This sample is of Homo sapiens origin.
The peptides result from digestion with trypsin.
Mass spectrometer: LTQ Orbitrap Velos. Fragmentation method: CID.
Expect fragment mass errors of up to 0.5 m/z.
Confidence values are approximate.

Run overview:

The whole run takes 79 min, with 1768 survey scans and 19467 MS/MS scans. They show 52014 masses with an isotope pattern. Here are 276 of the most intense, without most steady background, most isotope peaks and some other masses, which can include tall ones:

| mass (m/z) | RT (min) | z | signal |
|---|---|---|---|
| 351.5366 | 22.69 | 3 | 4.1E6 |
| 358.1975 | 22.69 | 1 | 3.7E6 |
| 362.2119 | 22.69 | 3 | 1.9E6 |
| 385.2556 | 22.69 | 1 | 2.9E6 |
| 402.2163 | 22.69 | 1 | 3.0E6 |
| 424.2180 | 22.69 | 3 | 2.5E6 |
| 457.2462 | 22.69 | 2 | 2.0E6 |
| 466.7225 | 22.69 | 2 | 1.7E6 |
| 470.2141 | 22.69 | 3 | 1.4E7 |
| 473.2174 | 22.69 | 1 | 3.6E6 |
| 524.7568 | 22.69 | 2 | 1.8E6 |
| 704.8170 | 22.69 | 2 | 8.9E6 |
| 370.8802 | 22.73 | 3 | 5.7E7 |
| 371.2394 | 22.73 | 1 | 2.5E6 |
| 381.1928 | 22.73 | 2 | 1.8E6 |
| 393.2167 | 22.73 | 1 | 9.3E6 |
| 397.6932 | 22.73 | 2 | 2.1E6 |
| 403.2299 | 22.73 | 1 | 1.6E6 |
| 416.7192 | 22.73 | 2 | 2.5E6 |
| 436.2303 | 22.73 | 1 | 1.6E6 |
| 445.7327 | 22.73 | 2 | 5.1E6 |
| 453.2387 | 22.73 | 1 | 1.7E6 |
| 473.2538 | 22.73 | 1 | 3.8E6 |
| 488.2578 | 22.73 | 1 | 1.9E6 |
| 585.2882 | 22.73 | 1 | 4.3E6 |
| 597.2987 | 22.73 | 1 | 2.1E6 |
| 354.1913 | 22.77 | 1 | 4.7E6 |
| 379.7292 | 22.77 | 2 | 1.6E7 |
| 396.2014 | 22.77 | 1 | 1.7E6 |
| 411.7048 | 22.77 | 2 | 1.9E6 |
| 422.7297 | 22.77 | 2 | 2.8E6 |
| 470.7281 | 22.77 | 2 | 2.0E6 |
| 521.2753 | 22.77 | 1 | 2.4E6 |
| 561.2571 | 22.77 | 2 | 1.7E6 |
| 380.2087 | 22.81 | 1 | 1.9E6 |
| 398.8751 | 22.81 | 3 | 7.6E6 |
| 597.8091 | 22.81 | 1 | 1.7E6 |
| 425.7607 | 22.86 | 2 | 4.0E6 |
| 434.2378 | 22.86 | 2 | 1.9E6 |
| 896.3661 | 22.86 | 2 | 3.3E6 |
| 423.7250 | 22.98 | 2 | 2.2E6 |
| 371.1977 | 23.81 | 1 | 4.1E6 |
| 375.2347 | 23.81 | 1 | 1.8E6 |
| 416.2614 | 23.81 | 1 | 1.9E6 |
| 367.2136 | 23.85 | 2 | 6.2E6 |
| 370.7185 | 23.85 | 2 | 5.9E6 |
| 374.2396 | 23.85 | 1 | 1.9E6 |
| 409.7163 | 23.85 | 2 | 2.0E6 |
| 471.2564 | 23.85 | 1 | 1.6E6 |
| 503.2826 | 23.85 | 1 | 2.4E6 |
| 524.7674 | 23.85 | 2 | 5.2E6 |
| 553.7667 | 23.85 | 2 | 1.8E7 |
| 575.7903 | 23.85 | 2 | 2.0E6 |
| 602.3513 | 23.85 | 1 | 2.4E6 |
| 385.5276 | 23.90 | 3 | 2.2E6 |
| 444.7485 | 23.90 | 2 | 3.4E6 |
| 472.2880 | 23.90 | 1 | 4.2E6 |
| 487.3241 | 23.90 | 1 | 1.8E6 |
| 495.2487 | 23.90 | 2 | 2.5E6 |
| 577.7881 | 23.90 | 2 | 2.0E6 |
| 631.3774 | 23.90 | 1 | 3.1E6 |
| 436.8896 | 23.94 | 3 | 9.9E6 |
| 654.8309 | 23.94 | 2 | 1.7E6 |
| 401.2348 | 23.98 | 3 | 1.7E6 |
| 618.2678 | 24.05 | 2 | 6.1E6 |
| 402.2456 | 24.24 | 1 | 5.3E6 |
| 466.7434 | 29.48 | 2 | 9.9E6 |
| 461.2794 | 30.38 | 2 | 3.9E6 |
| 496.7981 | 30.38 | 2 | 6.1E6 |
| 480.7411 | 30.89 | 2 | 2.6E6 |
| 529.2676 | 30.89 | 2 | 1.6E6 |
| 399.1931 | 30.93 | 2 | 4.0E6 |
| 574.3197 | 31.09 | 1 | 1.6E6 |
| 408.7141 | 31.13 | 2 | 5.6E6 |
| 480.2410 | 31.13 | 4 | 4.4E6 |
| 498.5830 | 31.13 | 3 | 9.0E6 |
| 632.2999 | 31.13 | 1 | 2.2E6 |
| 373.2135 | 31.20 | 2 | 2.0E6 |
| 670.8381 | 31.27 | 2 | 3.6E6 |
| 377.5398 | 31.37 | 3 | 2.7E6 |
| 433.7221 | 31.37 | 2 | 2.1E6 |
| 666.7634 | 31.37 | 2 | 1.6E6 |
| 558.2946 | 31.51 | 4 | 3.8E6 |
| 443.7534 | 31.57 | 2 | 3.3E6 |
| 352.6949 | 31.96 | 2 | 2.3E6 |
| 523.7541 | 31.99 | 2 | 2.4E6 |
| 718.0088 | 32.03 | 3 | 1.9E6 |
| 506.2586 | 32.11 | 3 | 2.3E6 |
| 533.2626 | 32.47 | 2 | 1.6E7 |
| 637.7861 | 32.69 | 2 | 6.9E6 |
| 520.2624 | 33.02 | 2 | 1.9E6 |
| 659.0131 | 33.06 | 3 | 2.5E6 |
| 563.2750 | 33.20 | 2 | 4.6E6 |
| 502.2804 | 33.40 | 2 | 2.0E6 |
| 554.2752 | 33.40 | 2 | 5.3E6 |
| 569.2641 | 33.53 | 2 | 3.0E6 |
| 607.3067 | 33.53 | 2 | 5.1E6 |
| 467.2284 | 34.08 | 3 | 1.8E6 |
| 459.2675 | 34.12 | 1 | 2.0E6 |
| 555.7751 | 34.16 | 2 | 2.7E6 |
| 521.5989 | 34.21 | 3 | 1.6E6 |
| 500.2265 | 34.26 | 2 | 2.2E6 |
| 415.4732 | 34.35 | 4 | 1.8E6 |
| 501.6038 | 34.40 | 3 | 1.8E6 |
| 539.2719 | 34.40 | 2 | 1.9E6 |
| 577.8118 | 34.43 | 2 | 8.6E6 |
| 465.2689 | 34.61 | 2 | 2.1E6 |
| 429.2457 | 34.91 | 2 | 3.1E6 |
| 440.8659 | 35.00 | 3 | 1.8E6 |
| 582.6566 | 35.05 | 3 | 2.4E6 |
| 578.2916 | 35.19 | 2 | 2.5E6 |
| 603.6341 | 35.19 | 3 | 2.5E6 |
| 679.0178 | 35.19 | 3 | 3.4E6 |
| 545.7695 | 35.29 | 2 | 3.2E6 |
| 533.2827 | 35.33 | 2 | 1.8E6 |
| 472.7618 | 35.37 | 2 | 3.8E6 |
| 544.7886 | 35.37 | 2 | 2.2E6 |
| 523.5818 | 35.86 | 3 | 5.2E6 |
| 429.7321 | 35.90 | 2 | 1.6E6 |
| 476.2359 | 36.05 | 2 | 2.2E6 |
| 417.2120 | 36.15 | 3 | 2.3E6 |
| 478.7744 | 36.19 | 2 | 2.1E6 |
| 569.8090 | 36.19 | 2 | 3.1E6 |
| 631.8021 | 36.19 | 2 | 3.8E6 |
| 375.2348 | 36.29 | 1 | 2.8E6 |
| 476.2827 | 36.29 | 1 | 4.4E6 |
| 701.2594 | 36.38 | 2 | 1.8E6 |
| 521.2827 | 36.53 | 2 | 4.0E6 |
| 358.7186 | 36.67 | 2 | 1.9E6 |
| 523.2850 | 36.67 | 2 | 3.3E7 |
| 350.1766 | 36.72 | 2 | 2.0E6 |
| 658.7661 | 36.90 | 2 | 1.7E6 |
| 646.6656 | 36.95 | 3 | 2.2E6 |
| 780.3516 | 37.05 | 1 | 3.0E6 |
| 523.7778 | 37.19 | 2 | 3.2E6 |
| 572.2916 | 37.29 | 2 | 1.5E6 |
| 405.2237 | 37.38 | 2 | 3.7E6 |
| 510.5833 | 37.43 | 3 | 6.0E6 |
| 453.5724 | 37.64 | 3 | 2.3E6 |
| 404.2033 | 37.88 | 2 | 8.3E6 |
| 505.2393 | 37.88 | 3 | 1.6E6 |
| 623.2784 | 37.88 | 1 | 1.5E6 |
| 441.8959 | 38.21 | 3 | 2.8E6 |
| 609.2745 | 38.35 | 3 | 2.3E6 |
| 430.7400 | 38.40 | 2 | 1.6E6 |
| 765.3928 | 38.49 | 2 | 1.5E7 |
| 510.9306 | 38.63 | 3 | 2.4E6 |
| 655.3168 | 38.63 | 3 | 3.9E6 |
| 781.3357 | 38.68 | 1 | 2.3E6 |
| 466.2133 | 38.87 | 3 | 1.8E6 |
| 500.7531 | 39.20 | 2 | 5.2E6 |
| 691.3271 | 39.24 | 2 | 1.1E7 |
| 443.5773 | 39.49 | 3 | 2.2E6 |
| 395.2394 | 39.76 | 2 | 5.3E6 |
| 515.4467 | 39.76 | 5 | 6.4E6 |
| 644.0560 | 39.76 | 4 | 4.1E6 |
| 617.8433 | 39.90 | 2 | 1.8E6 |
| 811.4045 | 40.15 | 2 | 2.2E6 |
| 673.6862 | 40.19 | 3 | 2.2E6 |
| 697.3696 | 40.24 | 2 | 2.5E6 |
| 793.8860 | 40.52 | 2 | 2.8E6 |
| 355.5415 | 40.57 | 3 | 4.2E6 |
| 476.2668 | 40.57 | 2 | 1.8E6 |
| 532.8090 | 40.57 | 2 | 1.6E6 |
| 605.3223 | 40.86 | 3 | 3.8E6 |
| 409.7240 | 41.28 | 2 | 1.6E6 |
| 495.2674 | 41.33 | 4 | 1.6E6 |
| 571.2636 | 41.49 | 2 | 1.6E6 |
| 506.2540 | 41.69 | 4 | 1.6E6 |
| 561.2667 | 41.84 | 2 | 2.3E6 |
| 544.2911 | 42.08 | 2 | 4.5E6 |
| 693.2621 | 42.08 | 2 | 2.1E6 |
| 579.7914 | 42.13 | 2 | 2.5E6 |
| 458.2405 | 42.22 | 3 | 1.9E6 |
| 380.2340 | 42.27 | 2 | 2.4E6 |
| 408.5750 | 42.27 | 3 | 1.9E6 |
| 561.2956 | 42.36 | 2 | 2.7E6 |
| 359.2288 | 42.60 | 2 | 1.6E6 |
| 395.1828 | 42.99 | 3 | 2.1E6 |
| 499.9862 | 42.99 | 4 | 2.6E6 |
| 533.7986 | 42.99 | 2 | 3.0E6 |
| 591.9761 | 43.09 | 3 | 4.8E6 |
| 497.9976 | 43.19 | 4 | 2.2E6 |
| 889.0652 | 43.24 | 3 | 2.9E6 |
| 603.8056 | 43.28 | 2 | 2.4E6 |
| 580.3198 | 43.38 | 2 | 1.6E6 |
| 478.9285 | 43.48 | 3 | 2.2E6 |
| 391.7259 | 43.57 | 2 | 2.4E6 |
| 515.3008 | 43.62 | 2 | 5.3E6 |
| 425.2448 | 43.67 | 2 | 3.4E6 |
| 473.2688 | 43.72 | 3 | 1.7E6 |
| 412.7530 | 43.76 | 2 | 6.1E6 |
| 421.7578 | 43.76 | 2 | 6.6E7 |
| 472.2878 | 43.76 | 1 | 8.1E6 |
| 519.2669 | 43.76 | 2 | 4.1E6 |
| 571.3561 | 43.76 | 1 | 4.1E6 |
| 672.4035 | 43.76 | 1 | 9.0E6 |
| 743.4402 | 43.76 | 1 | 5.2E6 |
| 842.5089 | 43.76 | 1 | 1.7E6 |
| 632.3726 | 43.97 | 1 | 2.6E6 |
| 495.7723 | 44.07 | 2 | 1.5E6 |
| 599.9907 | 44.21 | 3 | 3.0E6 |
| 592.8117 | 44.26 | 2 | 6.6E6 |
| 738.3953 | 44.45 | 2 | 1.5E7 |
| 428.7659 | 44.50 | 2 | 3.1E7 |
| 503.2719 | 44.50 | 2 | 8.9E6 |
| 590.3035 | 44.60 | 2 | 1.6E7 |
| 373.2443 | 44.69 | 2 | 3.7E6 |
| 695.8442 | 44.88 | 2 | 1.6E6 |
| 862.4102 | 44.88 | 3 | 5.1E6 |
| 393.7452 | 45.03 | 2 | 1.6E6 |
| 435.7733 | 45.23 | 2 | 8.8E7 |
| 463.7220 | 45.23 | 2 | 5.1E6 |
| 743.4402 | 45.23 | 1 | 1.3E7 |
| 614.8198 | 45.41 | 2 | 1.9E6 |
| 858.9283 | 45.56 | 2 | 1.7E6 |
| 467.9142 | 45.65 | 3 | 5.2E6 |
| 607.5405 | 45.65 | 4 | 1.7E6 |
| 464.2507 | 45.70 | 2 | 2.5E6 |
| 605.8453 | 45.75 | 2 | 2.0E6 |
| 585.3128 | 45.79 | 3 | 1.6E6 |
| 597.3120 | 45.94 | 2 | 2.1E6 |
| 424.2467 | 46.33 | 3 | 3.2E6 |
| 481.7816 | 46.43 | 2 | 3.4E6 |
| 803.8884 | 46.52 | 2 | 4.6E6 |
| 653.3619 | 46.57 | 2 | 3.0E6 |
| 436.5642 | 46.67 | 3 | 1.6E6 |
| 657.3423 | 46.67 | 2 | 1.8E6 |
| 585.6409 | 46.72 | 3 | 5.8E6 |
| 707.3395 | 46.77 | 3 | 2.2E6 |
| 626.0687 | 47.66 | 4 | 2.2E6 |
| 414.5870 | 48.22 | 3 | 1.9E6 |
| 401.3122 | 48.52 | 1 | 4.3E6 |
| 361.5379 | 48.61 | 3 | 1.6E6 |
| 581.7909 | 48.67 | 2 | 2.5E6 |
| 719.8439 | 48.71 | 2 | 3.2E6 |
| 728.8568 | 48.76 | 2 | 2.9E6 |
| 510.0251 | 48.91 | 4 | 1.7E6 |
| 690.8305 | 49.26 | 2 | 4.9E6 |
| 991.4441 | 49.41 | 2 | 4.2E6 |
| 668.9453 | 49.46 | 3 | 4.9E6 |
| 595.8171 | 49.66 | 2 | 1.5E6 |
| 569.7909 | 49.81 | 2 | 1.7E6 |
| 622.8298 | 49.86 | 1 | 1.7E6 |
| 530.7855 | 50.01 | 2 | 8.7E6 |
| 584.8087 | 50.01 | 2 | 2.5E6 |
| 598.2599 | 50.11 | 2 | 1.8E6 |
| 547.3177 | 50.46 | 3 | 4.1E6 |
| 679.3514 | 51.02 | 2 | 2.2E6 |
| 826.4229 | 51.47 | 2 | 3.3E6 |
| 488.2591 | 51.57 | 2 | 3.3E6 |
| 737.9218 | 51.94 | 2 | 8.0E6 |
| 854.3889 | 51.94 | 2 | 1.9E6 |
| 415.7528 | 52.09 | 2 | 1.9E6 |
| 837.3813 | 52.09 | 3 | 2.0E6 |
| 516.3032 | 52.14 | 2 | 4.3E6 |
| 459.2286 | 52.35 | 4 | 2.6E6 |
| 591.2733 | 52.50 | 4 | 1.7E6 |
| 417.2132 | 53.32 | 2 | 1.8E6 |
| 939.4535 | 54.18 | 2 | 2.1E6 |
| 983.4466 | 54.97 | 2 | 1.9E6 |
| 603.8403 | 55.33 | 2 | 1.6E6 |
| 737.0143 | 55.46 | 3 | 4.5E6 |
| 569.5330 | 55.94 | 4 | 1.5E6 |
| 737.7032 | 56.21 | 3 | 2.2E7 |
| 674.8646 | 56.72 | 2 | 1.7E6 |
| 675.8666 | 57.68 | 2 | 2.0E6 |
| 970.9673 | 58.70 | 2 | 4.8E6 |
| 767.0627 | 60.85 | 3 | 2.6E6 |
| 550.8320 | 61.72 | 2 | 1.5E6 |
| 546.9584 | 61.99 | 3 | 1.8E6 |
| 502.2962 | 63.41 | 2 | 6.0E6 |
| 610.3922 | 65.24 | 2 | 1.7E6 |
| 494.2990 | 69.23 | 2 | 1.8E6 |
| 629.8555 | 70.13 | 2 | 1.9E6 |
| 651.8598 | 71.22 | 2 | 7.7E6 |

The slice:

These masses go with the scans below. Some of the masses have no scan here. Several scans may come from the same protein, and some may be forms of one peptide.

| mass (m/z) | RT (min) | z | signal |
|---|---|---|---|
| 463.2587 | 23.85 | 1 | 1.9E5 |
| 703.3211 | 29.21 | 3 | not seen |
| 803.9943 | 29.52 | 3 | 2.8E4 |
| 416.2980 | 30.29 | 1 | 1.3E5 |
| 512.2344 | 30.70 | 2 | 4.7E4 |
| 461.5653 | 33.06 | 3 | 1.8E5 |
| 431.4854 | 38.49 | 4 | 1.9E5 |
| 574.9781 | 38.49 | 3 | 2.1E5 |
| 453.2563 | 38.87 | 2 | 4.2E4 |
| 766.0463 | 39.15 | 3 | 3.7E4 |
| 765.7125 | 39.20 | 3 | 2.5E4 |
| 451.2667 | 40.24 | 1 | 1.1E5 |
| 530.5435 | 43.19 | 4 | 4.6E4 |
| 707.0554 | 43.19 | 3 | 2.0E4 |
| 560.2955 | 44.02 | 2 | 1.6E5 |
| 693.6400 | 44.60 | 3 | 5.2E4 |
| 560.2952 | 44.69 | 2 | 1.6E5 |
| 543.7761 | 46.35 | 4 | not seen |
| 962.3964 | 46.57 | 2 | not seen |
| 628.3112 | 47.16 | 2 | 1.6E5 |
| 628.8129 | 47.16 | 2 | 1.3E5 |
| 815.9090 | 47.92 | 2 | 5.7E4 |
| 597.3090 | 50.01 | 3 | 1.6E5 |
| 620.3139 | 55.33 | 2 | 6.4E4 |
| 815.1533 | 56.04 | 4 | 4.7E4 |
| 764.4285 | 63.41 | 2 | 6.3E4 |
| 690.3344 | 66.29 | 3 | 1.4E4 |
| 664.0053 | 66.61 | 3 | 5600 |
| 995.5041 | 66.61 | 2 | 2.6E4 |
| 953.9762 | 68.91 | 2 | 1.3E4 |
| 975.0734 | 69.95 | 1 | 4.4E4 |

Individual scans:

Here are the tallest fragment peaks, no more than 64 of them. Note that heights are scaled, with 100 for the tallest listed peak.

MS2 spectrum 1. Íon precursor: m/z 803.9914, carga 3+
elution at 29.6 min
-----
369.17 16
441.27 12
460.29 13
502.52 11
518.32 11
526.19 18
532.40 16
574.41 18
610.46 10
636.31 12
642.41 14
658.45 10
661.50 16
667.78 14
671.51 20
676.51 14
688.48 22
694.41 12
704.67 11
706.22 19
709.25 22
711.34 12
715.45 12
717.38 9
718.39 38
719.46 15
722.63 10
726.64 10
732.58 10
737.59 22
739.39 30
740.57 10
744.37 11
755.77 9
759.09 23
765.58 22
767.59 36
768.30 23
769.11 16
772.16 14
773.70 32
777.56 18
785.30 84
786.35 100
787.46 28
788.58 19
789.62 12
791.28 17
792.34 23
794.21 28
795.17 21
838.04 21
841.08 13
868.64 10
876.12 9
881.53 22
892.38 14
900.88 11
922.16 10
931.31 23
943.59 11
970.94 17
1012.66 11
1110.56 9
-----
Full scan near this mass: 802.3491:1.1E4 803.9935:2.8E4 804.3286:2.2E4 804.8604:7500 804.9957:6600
Best candidate: unknown

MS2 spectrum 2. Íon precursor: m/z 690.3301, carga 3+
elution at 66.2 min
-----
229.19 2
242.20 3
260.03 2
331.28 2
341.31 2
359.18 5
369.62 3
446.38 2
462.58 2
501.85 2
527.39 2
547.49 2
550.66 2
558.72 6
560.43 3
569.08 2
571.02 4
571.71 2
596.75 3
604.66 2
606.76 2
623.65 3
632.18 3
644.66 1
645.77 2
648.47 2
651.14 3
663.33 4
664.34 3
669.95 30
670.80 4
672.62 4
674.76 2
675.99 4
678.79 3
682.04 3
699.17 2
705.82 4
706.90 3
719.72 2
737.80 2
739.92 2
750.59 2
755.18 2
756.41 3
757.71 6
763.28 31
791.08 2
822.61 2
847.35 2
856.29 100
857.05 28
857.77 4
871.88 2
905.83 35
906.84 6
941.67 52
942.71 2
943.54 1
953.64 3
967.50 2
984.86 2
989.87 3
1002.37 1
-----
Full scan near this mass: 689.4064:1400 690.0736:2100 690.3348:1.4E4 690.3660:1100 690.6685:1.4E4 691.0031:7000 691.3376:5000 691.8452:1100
Best candidate: TSAVWNFFYTDPQHISR (very high)
From: Zinc finger BED domain-containing protein 6 (ZBED6, P86452)
Annotated peaks:
856.29  y13²⁺
905.83  y14²⁺
763.28  y12²⁺
359.18  b4
242.20  b3-H2O
984.86  y16²⁺

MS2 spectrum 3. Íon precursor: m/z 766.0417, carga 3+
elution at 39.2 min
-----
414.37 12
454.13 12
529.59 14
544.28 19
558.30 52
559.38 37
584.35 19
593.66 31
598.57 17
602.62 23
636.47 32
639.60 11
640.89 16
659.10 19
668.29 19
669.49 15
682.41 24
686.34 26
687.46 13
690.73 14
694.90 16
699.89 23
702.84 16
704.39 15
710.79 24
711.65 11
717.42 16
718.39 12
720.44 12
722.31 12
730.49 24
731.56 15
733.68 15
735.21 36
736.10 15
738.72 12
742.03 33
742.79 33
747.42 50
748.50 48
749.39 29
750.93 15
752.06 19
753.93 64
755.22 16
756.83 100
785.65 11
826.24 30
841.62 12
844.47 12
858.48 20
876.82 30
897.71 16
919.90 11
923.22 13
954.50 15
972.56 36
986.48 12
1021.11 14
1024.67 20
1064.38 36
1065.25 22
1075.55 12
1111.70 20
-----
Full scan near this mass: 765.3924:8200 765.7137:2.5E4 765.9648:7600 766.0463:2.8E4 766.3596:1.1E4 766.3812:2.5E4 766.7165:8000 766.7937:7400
Best candidate: APSSSDRPLLSPTQGQEGPQDK with an M+1 precursor (very low)
From: StAR-related lipid transfer protein 8 (STARD8, Q92502), if the peptide is right
Annotated peaks:
1064.38  y20²⁺
742.03  y21³⁺
636.47  y12²⁺
876.82  b17²⁺
1024.67  b10
858.48  y8
1111.70  b11
544.28  y5
986.48  y9

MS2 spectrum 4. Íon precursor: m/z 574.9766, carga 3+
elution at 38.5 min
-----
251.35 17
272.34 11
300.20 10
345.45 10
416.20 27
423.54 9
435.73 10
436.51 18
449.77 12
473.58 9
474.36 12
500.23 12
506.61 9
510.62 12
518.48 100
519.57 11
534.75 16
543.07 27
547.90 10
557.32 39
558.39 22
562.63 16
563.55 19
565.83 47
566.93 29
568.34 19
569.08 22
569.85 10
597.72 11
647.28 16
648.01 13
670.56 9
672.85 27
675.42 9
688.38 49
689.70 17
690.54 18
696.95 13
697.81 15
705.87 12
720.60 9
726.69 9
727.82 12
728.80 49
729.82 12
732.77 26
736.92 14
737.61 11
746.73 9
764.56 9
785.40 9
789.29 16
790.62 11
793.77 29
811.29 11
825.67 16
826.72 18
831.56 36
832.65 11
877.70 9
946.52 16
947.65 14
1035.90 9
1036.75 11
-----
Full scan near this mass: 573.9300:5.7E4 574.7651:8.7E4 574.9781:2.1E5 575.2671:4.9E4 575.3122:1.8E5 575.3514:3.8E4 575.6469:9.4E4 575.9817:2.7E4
Best candidate: HLQATHPIHWAVANK (very high)
From: Zinc finger BED domain-containing protein 6 (ZBED6, P86452)
Annotated peaks:
518.48  y9²⁺ or b9²⁺
688.38  y6 or b6
793.77  y14²⁺
251.35  b2
825.67  y7
789.29  b14²⁺
647.28  b11²⁺
736.92  y13²⁺
449.77  b8²⁺
785.40  b7

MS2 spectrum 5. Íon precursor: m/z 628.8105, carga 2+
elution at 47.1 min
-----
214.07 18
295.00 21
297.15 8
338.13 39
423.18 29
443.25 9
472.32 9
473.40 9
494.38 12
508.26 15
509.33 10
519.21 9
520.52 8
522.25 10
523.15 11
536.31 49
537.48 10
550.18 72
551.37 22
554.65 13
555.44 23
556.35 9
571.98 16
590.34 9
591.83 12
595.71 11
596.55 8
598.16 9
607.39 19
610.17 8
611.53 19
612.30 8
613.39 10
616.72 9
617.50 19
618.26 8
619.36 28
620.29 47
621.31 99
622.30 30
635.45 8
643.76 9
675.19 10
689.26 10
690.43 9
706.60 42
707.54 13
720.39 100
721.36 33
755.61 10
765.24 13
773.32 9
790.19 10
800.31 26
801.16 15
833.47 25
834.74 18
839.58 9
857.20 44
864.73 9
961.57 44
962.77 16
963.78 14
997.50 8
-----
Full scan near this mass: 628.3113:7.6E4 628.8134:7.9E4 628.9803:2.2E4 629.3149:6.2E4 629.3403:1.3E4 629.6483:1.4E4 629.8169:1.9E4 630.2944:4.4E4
Best candidate: FM(ox)QIVAPDYR with an M+1 precursor (very high)
From: Zinc finger BED domain-containing protein 6 (ZBED6, P86452)
Annotated peaks:
720.39  y6
621.31  y5
550.18  y4
536.31  b4
620.29  prec-NH3²⁺
961.57  y8
338.13  y2
721.36  y6 isotope
622.30  y5 isotope
423.18  b3
619.36  prec-H2O²⁺
833.47  y7
551.37  y4 isotope
295.00  b2
962.77  y8 isotope
508.26  a4
537.48  b4 isotope
519.21  b4-NH3
635.45  b5

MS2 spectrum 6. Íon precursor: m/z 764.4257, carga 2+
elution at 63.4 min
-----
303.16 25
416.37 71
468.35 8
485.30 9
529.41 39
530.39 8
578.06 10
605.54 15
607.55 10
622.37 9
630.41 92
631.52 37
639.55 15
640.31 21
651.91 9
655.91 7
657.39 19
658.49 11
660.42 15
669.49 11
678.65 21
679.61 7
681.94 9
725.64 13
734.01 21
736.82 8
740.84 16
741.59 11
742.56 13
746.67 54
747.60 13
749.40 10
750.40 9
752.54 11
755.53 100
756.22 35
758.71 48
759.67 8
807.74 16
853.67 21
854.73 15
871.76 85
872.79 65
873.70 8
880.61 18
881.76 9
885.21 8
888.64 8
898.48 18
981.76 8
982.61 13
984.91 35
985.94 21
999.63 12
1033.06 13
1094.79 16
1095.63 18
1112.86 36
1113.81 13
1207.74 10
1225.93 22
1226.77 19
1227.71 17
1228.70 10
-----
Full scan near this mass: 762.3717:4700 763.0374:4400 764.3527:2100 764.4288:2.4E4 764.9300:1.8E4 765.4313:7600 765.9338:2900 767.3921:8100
Best candidate: ATQDQILQTLIQR (very high)
From: Putative Polycomb group protein ASXL2 (ASXL2, Q76L83)
Annotated peaks:
755.53  prec-H2O²⁺
630.41  y5
871.76  y7
416.37  y3 or b4
758.71  y6
529.41  y4
631.52  y5 isotope
1112.86  y9
984.91  y8
303.16  y2
1225.93  b11
678.65  y11²⁺
985.94  y8 isotope
853.67  y7-H2O
1226.77  b11 isotope
657.39  b6
880.61  b8-H2O
898.48  b8
1094.79  b10-H2O or y9-H2O
639.55  b6-H2O
854.73  y7-H2O isotope
982.61  b9-NH3
1113.81  y9 isotope
999.63  b9
752.54  b7-H2O
1207.74  b11-H2O
881.76  b8-H2O isotope
530.39  y4 isotope
759.67  y6 isotope
981.76  b9-H2O

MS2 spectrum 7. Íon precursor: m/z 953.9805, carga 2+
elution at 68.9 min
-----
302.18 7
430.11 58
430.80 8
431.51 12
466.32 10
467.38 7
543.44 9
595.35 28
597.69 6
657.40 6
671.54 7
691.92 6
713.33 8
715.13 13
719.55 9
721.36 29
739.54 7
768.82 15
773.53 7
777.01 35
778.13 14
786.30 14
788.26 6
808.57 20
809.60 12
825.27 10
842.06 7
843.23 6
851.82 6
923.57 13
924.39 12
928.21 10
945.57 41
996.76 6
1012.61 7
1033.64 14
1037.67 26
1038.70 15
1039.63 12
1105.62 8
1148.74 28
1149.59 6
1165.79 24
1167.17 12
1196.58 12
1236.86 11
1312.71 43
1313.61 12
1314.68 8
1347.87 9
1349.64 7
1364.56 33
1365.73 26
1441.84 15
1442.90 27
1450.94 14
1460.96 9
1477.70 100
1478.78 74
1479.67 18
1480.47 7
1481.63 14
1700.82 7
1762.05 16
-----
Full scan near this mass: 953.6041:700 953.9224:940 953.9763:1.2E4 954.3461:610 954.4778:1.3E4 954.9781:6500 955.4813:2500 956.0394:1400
Best candidate: (pyro)-QILQEFQNDHQLPWK (high)
From: Zinc finger BED domain-containing protein 6 (ZBED6, P86452)
Annotated peaks:
1477.70  b12
1478.78  b12 isotope
430.11  y3
1312.71  y10
1364.56  b11
721.36  y11²⁺
595.35  b5
1365.73  b11 isotope
1037.67  y8
1165.79  y9
808.57  y6
1038.70  y8 isotope
1441.84  y11
923.57  y7
1313.61  y10 isotope
809.60  y6 isotope
1236.86  b10
466.32  b4
543.44  y4
842.06  y13²⁺
739.54  b12²⁺
671.54  y5

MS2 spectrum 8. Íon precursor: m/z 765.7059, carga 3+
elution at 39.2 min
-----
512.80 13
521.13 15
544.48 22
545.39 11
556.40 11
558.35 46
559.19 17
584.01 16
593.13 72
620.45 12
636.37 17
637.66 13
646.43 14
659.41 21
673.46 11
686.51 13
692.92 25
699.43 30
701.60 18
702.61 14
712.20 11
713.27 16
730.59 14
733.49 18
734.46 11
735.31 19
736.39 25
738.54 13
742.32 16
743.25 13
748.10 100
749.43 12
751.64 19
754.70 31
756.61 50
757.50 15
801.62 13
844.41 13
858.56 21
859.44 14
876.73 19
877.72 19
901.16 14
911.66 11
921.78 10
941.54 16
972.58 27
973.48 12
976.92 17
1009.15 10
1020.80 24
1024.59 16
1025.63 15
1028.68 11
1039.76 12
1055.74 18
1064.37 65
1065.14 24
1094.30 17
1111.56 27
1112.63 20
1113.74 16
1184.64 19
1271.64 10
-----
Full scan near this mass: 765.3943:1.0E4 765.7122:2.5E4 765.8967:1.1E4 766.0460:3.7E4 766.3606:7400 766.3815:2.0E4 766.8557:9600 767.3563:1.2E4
Best candidate: APSSSDRPLLSPTQGQEGPQDK (very high)
From: StAR-related lipid transfer protein 8 (STARD8, Q92502)
Annotated peaks:
748.10  b15²⁺
593.13  y11²⁺
1064.37  y20²⁺
692.92  y13²⁺
1020.80  y19²⁺
544.48  y5
858.56  y8
1184.64  y11
701.60  b7
636.37  y12²⁺
1024.59  b10
859.44  y8 isotope
801.62  y7
749.43  y14²⁺
673.46  y6
556.40  b11²⁺
911.66  b9
1271.64  y12

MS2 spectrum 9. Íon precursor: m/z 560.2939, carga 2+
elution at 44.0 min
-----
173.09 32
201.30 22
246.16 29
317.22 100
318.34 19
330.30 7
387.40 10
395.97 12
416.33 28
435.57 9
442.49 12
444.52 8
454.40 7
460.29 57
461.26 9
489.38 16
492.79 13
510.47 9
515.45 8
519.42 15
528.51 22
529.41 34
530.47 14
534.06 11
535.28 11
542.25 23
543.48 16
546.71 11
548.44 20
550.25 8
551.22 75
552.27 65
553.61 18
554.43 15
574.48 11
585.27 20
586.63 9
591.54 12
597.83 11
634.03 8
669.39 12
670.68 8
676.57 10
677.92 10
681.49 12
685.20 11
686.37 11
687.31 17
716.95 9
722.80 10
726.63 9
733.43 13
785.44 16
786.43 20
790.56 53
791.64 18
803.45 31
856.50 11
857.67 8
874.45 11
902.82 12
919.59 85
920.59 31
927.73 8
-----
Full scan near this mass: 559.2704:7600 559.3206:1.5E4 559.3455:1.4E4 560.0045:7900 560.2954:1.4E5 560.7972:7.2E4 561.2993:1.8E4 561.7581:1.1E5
Best candidate: SIENM(ox)LVAAR (very high)
From: Zinc finger BED domain-containing protein 6 (ZBED6, P86452)
Annotated peaks:
317.22  y3
919.59  y8
551.22  prec-H2O²⁺
460.29  y8²⁺
790.56  y7
529.41  y5
173.09  a2
920.59  y8 isotope
803.45  b7
246.16  y2
416.33  y4
201.30  b2
786.43  b7-NH3
791.64  y7 isotope
785.44  b7-H2O
530.47  y5 isotope
395.97  y7²⁺
874.45  b8
686.37  b6-H2O
856.50  b8-H2O
676.57  y6
330.30  b3

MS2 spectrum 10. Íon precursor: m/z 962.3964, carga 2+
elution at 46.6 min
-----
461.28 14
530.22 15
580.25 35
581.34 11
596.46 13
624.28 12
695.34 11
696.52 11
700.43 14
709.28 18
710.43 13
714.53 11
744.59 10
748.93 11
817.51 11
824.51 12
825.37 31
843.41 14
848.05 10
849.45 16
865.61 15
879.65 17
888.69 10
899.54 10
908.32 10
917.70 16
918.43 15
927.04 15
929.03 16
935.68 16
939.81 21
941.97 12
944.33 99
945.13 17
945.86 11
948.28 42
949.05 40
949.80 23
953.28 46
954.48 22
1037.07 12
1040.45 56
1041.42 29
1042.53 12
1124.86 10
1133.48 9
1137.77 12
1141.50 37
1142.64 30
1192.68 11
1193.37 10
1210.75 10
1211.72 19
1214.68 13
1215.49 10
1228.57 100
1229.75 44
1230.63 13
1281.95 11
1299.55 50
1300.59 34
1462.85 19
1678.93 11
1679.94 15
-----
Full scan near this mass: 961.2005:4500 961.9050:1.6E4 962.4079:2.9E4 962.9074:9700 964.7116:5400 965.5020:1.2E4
Best candidate: FPTDYASTSEDEFGSNR with an M+1 precursor (high)
From: Centrosomal protein of 170 kDa (CEP170, Q5SW79)
Annotated peaks:
1228.57  y11
1040.45  y9
1299.55  y12
1229.75  y11 isotope
1141.50  y10
580.25  y5
1300.59  y12 isotope
1142.64  y10 isotope
1041.42  y9 isotope
709.28  y6
461.28  b4
824.51  y7
624.28  b5
695.34  b6
581.34  y5 isotope

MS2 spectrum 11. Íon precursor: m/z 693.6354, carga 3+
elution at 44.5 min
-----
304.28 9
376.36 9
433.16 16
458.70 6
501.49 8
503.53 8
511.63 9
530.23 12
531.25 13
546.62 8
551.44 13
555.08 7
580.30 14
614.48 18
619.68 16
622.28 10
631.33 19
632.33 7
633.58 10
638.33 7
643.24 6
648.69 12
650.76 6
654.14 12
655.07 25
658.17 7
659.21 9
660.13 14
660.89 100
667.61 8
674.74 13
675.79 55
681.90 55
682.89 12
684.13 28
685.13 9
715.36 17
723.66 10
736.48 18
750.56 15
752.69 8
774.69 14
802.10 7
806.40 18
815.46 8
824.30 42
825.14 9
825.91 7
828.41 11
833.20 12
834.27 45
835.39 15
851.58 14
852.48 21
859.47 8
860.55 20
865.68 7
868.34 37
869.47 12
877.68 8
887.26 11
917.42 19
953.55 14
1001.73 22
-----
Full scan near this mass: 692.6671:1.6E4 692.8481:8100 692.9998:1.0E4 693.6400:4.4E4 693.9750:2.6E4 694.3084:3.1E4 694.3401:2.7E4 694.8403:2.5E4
Best candidate: RFPTDYASTSEDEFGSNR (high)
From: Centrosomal protein of 170 kDa (CEP170, Q5SW79)
Annotated peaks:
834.27  b7-NH3
824.30  y7
852.48  b15²⁺
433.16  y4
750.56  b13²⁺
835.39  b7-NH3 isotope
580.30  y5
376.36  y3
304.28  b2
825.14  y7 isotope
650.76  y12²⁺

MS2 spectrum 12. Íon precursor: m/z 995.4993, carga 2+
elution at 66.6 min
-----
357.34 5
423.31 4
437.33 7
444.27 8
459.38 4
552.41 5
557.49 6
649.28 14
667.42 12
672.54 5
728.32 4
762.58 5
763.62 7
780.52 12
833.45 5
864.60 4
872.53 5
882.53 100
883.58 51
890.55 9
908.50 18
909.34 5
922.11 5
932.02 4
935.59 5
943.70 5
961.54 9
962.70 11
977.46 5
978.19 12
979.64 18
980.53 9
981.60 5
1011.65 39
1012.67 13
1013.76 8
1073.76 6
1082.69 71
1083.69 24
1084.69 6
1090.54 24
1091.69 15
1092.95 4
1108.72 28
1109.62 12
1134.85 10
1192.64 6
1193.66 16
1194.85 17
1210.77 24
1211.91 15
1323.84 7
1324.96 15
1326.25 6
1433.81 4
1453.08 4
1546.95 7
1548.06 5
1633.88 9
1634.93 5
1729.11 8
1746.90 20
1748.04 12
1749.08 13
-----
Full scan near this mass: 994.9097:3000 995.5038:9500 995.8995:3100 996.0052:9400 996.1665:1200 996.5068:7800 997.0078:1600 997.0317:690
Best candidate: SFSSEELQAEPLDLSLPK (very high)
From: Zinc finger E-box-binding homeobox 2 (ZEB2, O60315)
Annotated peaks:
882.53  y8
1082.69  y10
883.58  y8 isotope
1011.65  y9
1108.72  b10
1210.77  y11
1083.69  y10 isotope
1090.54  b10-H2O
1746.90  b16
908.50  b8
979.64  b9
1193.66  y11-NH3
1091.69  b10-H2O isotope
1211.91  y11 isotope
649.28  b6-H2O
1012.67  y9 isotope
1109.62  b10 isotope
780.52  b7
667.42  b6
1748.04  b16 isotope
962.70  b9-NH3
1633.88  b15
980.53  b9 isotope
961.54  b9-H2O
890.55  b8-H2O
444.27  y4
1729.11  b16-H2O
1323.84  y12
1546.95  b14
557.49  y5
1192.64  y11-H2O
909.34  b8 isotope
762.58  b7-H2O
1548.06  b14 isotope
672.54  y6
357.34  y3
1634.93  b15 isotope
1453.08  y13
1433.81  b13
864.60  y8-H2O

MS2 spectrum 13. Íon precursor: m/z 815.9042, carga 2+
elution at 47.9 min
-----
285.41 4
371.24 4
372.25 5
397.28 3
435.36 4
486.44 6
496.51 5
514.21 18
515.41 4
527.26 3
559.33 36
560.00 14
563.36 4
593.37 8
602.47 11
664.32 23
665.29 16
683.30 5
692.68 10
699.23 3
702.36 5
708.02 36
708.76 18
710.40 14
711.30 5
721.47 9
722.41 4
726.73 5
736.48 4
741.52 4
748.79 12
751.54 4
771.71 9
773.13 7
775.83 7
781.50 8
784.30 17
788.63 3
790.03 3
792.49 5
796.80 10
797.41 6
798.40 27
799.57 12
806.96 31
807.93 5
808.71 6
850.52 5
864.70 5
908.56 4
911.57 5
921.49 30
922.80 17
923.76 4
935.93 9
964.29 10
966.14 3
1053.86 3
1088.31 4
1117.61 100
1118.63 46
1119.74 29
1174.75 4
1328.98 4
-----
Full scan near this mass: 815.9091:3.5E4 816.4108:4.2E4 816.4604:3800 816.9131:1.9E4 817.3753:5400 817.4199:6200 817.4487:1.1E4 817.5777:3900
Best candidate: SESPIPVAEQGTLM(ox)R (very high)
From: Zinc finger BED domain-containing protein 6 (ZBED6, P86452)
Annotated peaks:
1117.61  y10
1118.63  y10 isotope
708.02  y13²⁺
559.33  y10²⁺
806.96  prec-H2O²⁺
921.49  y8
664.32  y12²⁺
514.21  b5
710.40  b7
721.47  y6
781.50  b8
850.52  y7
711.30  b7 isotope
435.36  y3
722.41  y6 isotope

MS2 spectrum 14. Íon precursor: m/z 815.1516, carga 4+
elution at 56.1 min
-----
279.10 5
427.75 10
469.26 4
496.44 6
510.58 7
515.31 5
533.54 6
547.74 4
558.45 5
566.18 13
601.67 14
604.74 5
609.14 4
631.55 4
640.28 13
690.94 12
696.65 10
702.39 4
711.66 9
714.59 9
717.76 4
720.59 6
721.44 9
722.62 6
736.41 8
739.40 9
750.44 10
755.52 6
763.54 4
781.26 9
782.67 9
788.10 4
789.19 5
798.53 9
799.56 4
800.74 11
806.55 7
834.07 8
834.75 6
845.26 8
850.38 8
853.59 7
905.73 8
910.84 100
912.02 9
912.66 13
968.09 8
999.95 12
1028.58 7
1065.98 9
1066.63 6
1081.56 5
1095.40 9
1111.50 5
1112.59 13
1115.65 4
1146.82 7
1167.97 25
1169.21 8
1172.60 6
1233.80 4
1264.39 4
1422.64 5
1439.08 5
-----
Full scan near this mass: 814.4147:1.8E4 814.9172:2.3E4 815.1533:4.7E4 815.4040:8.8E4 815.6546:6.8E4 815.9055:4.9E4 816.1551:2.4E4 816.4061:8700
Best candidate: AAAAAAAAAAAAASVGGTIPGPGPGGGQGPGEGGEGQTAR (low)
From: Putative Polycomb group protein ASXL2 (ASXL2, Q76L83), if the peptide is right
Annotated peaks:
910.84  y21²⁺
1167.97  y27²⁺ or b16
782.67  b11
711.66  b10
1065.98  y25-H2O²⁺
853.59  b12
1439.08  b19
558.45  y12²⁺
1115.65  y12
788.10  b21-H2O²⁺

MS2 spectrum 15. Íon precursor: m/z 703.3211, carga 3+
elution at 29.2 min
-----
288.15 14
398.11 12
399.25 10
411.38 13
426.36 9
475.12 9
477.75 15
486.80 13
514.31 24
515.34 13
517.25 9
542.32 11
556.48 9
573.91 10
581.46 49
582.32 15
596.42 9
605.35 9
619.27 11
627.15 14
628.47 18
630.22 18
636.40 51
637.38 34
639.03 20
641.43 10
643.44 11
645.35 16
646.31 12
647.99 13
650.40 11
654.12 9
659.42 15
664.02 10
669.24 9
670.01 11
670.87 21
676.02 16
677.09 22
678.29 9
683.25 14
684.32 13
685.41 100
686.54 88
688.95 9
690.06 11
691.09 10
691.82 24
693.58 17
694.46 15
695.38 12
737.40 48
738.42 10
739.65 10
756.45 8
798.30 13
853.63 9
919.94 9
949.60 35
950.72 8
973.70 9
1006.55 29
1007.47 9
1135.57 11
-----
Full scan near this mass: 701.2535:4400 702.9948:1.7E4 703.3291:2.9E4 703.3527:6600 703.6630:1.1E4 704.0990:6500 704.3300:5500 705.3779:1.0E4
Best candidate: LREDNKTDEGPDTPSYNR with an M+1 precursor (very low); else LREDN(deam)KTDEGPDTPSYNR (very low)
The 1 Da shift has two readings: isotope or deamidation.
From: Centrosomal protein of 170 kDa (CEP170, Q5SW79), if the peptide is right
Annotated peaks for the first candidate:
636.40  y5
737.40  y6
949.60  y8
1006.55  y9
514.31  b4
628.47  b5 or b11²⁺
486.80  b8²⁺
1135.57  y10
1007.47  y9 isotope
950.72  y8 isotope
756.45  b6

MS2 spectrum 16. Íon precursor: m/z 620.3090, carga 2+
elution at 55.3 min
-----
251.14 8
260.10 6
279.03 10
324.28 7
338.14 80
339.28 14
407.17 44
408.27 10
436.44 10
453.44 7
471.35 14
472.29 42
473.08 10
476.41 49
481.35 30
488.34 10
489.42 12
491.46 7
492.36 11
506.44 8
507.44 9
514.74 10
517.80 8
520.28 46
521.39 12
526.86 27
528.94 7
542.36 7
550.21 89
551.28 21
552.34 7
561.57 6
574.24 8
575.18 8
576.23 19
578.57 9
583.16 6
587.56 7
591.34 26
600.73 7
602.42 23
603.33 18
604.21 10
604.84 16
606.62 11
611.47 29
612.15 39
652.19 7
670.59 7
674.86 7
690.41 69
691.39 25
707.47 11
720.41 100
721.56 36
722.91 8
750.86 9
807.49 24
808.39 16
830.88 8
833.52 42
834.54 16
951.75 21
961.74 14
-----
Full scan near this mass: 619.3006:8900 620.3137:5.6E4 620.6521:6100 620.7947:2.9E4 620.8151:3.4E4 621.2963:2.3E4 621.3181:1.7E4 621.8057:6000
Best candidate: FMQIVAPDYR (very high)
From: Zinc finger BED domain-containing protein 6 (ZBED6, P86452)
Annotated peaks:
720.41  y6
550.21  y4
338.14  y2
690.41  b6
520.28  b4
407.17  b3
833.52  y7
612.15  prec-NH3²⁺
721.56  y6 isotope
481.35  y8²⁺
611.47  prec-H2O²⁺
591.34  a5
691.39  b6 isotope
551.28  y4 isotope
834.54  y7 isotope
521.39  b4 isotope
492.36  a4
408.27  b3 isotope
279.03  b2
251.14  a2

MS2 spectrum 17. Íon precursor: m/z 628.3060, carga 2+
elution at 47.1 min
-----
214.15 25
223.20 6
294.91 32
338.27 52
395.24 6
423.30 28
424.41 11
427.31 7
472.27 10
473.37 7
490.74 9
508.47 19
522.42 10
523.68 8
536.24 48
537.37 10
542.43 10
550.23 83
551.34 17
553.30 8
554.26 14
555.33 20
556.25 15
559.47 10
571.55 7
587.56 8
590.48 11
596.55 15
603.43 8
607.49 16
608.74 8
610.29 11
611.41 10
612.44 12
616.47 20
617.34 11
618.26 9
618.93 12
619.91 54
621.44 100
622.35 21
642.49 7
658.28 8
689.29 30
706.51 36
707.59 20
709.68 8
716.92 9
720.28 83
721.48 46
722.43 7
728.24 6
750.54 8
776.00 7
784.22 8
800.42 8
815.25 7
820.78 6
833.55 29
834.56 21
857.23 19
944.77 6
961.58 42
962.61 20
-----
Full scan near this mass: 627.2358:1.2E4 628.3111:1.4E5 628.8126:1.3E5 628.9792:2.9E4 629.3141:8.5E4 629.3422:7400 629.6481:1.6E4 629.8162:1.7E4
Relative to scan 16, the neutral mass is about 15.99 Da heavier. Shared peaks include that scan's y2, y4, y6 and y7. Shifted by that mass: scan 16's b2 to 294.91, b3 to 423.30, b4 to 536.24, b6 to 706.51.
Best candidate: FM(ox)QIVAPDYR (very high)
From: Zinc finger BED domain-containing protein 6 (ZBED6, P86452)
Annotated peaks:
621.44  y5
720.28  y6
550.23  y4
338.27  y2
536.24  b4
721.48  y6 isotope
961.58  y8
706.51  b6
294.91  b2
833.55  y7
423.30  b3
622.35  y5 isotope
707.59  b6 isotope
962.61  y8 isotope
508.47  a4
551.34  y4 isotope
424.41  b3 isotope
537.37  b4 isotope
603.43  y5-H2O
395.24  a3

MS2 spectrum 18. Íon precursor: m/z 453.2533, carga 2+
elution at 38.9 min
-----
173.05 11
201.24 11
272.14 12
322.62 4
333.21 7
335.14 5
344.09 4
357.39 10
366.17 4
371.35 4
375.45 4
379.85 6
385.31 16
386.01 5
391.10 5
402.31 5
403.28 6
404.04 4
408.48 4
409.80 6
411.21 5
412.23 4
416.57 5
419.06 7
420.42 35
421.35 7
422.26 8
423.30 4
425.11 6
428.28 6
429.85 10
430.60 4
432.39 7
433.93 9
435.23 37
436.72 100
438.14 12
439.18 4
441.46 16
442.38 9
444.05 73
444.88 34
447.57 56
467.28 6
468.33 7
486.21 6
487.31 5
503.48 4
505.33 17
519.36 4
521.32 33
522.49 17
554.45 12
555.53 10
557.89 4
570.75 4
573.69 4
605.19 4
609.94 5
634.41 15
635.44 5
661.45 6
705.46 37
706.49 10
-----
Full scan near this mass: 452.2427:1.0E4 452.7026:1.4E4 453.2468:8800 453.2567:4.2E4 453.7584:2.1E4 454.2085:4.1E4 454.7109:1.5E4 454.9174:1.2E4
Best candidate: SLALTSASR (very high)
From: Centrosomal protein of 170 kDa (CEP170, Q5SW79)
Annotated peaks:
444.05  prec-H2O²⁺
705.46  y7
420.42  y4
521.32  y5
385.31  b4
634.41  y6
272.14  b3
201.24  b2
173.05  a2
706.49  y7 isotope
468.33  b5-H2O
333.21  y3
421.35  y4 isotope
403.28  y4-NH3
402.31  y4-H2O
635.44  y6 isotope

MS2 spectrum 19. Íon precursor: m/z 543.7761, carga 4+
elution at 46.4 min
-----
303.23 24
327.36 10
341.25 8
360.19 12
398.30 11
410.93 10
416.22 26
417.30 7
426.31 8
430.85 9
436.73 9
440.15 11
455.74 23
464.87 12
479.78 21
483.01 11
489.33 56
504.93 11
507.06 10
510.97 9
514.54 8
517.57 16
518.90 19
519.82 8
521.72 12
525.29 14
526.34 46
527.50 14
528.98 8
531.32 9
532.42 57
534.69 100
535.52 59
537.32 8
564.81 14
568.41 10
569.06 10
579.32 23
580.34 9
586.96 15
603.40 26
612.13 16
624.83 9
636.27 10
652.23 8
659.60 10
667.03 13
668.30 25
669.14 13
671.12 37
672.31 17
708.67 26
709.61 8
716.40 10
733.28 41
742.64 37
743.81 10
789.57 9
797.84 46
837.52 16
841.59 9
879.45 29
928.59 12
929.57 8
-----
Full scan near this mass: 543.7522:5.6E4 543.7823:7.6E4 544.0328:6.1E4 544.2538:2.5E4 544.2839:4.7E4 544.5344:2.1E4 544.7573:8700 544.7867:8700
Best candidate: KLEERDGHAVSIEEYLQR (high)
From: Zinc finger E-box-binding homeobox 2 (ZEB2, O60315)
Annotated peaks:
532.42  b14³⁺
489.33  b13³⁺
797.84  b14²⁺
733.28  b13²⁺
416.22  y3
303.23  y2
579.32  y4
518.90  b9²⁺
612.13  b11²⁺
837.52  y6
398.30  y3-H2O
568.41  b10²⁺
569.06  y9²⁺
580.34  y4 isotope
417.30  y3 isotope

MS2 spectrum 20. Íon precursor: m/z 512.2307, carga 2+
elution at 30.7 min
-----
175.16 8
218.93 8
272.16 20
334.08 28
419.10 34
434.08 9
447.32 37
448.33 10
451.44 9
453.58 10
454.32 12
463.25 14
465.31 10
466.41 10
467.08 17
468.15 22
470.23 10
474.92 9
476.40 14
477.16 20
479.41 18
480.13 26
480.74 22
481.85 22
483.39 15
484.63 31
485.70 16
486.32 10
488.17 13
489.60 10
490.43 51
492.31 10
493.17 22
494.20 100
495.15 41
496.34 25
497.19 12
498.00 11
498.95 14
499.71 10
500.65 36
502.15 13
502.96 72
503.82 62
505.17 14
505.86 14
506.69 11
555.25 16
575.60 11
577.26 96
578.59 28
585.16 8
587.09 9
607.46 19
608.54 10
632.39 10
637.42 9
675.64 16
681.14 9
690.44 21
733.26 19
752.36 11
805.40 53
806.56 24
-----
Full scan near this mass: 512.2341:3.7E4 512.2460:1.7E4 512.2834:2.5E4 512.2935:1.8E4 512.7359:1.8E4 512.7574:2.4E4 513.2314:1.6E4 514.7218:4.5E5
Best candidate: AM(ox)DISAM(ox)PR (very high)
From: Centrosomal protein of 170 kDa (CEP170, Q5SW79)
Annotated peaks:
577.26  y5
502.96  prec-H2O²⁺
805.40  y7
490.43  y4
447.32  b4
419.10  y3
334.08  b3
806.56  y7 isotope
690.44  y6
272.16  y2
752.36  b7
448.33  b4 isotope
218.93  b2
175.16  y1

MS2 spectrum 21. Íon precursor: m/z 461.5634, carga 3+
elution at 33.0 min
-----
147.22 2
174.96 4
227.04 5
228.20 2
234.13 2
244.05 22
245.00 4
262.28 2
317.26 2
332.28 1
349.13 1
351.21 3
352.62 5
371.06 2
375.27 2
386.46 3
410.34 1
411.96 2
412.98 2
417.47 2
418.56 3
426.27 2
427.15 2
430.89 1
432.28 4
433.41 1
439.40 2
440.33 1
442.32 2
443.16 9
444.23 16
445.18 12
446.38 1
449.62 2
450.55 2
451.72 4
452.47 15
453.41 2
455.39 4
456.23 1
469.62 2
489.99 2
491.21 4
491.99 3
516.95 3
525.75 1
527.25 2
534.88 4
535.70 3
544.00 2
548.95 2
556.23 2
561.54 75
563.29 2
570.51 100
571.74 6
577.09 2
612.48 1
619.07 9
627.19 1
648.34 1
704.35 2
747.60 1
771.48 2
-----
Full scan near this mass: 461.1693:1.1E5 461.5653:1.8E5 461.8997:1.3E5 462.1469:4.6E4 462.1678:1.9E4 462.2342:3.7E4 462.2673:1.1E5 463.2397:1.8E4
Best candidate: ASRPSAMTHEAPK (high)
From: RBBP8 N-terminal-like protein (RBBP8NL, Q8NC74)
Annotated peaks:
570.51  b11²⁺
561.54  b11-H2O²⁺
244.05  y2
444.23  y4
443.16  y8²⁺
619.07  b12²⁺
563.29  y5-H2O
147.22  y1

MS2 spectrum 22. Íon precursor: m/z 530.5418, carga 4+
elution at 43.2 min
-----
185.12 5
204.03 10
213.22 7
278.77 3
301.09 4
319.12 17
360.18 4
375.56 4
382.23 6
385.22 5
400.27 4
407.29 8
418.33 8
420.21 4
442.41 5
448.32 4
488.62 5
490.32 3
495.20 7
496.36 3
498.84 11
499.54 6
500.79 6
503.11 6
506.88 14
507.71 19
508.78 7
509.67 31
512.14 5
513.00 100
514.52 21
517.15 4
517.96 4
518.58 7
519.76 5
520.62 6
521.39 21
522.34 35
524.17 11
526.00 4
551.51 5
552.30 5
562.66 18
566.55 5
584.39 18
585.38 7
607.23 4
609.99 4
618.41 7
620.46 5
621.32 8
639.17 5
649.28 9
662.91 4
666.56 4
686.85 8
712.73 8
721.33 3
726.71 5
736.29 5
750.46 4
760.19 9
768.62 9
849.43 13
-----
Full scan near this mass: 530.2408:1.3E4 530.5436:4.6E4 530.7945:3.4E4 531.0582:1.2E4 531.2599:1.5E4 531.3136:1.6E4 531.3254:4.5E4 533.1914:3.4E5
Best candidate: SSKPLAPNSNPPTKDSLLPR (high)
From: Zinc finger E-box-binding homeobox 2 (ZEB2, O60315)
Annotated peaks:
584.39  b6
562.66  y10²⁺
498.84  b10²⁺
649.28  y18³⁺ or b19³⁺
768.62  y14²⁺
382.23  b4-H2O
385.22  y3
662.91  y12²⁺
400.27  b4

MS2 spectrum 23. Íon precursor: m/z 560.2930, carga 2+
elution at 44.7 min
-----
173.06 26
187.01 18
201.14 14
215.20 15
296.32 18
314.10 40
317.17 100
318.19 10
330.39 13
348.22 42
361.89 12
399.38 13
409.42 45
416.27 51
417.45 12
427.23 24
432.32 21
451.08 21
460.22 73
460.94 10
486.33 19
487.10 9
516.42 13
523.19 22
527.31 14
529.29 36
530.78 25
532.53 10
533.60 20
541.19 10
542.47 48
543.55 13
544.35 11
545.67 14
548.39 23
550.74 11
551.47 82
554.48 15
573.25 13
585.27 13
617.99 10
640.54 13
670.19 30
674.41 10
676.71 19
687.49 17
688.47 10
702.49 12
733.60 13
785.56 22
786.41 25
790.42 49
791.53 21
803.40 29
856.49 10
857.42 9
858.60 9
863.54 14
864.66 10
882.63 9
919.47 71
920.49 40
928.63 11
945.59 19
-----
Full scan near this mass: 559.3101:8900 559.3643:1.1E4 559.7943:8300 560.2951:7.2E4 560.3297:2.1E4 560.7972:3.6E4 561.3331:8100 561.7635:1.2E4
The same precursor as scan 9. The peaks in common include that scan's b2, b7, y3, y4, y5, y7, y8 and y8²⁺.
Best candidate: SIENM(ox)LVAAR (very high)
From: Zinc finger BED domain-containing protein 6 (ZBED6, P86452)
Annotated peaks:
317.17  y3
551.47  prec-H2O²⁺
460.22  y8²⁺
919.47  y8
416.27  y4
790.42  y7
920.49  y8 isotope
529.29  y5
803.40  b7
173.06  a2
786.41  b7-NH3
427.23  b4-NH3
791.53  y7 isotope
945.59  b9
201.14  b2
573.25  b5-H2O
417.45  y4 isotope
856.49  b8-H2O

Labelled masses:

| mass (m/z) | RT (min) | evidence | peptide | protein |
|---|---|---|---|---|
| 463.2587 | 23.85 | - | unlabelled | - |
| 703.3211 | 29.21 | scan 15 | LREDNKTDEGPDTPSYNR with an M+1 precursor (only a guess) | CEP170, if the peptide is right |
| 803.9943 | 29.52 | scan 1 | unlabelled | - |
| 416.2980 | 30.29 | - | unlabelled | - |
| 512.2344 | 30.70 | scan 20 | AM(ox)DISAM(ox)PR | CEP170 |
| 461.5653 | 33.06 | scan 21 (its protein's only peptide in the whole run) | ASRPSAMTHEAPK | RBBP8NL (rests on one peptide) |
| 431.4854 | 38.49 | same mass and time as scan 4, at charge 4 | HLQATHPIHWAVANK | ZBED6 |
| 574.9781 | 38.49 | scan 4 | HLQATHPIHWAVANK | ZBED6 |
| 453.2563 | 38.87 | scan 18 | SLALTSASR | CEP170 |
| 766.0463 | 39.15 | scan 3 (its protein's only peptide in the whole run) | APSSSDRPLLSPTQGQEGPQDK with an M+1 precursor (only a guess) | STARD8, if the peptide is right (rests on one peptide) |
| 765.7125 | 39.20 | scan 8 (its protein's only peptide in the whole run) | APSSSDRPLLSPTQGQEGPQDK | STARD8 (rests on one peptide) |
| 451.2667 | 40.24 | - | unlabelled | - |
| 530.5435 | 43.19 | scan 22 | SSKPLAPNSNPPTKDSLLPR | ZEB2 |
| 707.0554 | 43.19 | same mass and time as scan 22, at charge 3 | SSKPLAPNSNPPTKDSLLPR | ZEB2 |
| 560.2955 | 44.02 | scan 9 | SIENM(ox)LVAAR | ZBED6 |
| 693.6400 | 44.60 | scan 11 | RFPTDYASTSEDEFGSNR | CEP170 |
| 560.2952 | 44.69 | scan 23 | SIENM(ox)LVAAR | ZBED6 |
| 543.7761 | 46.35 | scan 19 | KLEERDGHAVSIEEYLQR | ZEB2 |
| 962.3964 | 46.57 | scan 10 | FPTDYASTSEDEFGSNR with an M+1 precursor | CEP170 |
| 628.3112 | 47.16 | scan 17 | FM(ox)QIVAPDYR | ZBED6 |
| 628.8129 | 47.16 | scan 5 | FM(ox)QIVAPDYR with an M+1 precursor | ZBED6 |
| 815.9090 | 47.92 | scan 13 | SESPIPVAEQGTLM(ox)R | ZBED6 |
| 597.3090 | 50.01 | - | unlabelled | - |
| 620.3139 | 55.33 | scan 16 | FMQIVAPDYR | ZBED6 |
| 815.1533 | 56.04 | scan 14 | AAAAAAAAAAAAASVGGTIPGPGPGGGQGPGEGGEGQTAR (only a guess) | ASXL2, if the peptide is right |
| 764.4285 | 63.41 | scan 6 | ATQDQILQTLIQR | ASXL2 |
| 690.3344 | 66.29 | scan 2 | TSAVWNFFYTDPQHISR | ZBED6 |
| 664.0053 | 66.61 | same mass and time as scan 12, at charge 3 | SFSSEELQAEPLDLSLPK | ZEB2 |
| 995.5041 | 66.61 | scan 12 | SFSSEELQAEPLDLSLPK | ZEB2 |
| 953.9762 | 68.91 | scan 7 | (pyro)-QILQEFQNDHQLPWK | ZBED6 |
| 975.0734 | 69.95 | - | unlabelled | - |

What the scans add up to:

- Scans 2, 4, 5, 7, 9, 13, 16, 17 and 23: 6 peptides of Zinc finger BED domain-containing protein 6 (ZBED6, P86452). These scans cover residues 266-282, 309-323, 379-393, 436-445, 601-610 and 624-638 of its 979 residues.
- Scans 10, 11, 18 and 20: 4 peptides of Centrosomal protein of 170 kDa (CEP170, Q5SW79). These scans cover residues 164-172, 866-874 and 1232-1249 of its 1584 residues. Scan 15 may belong here too.
- Scans 12, 19 and 22: 3 peptides of Zinc finger E-box-binding homeobox 2 (ZEB2, O60315). These scans cover residues 152-169, 711-730 and 805-822 of its 1214 residues.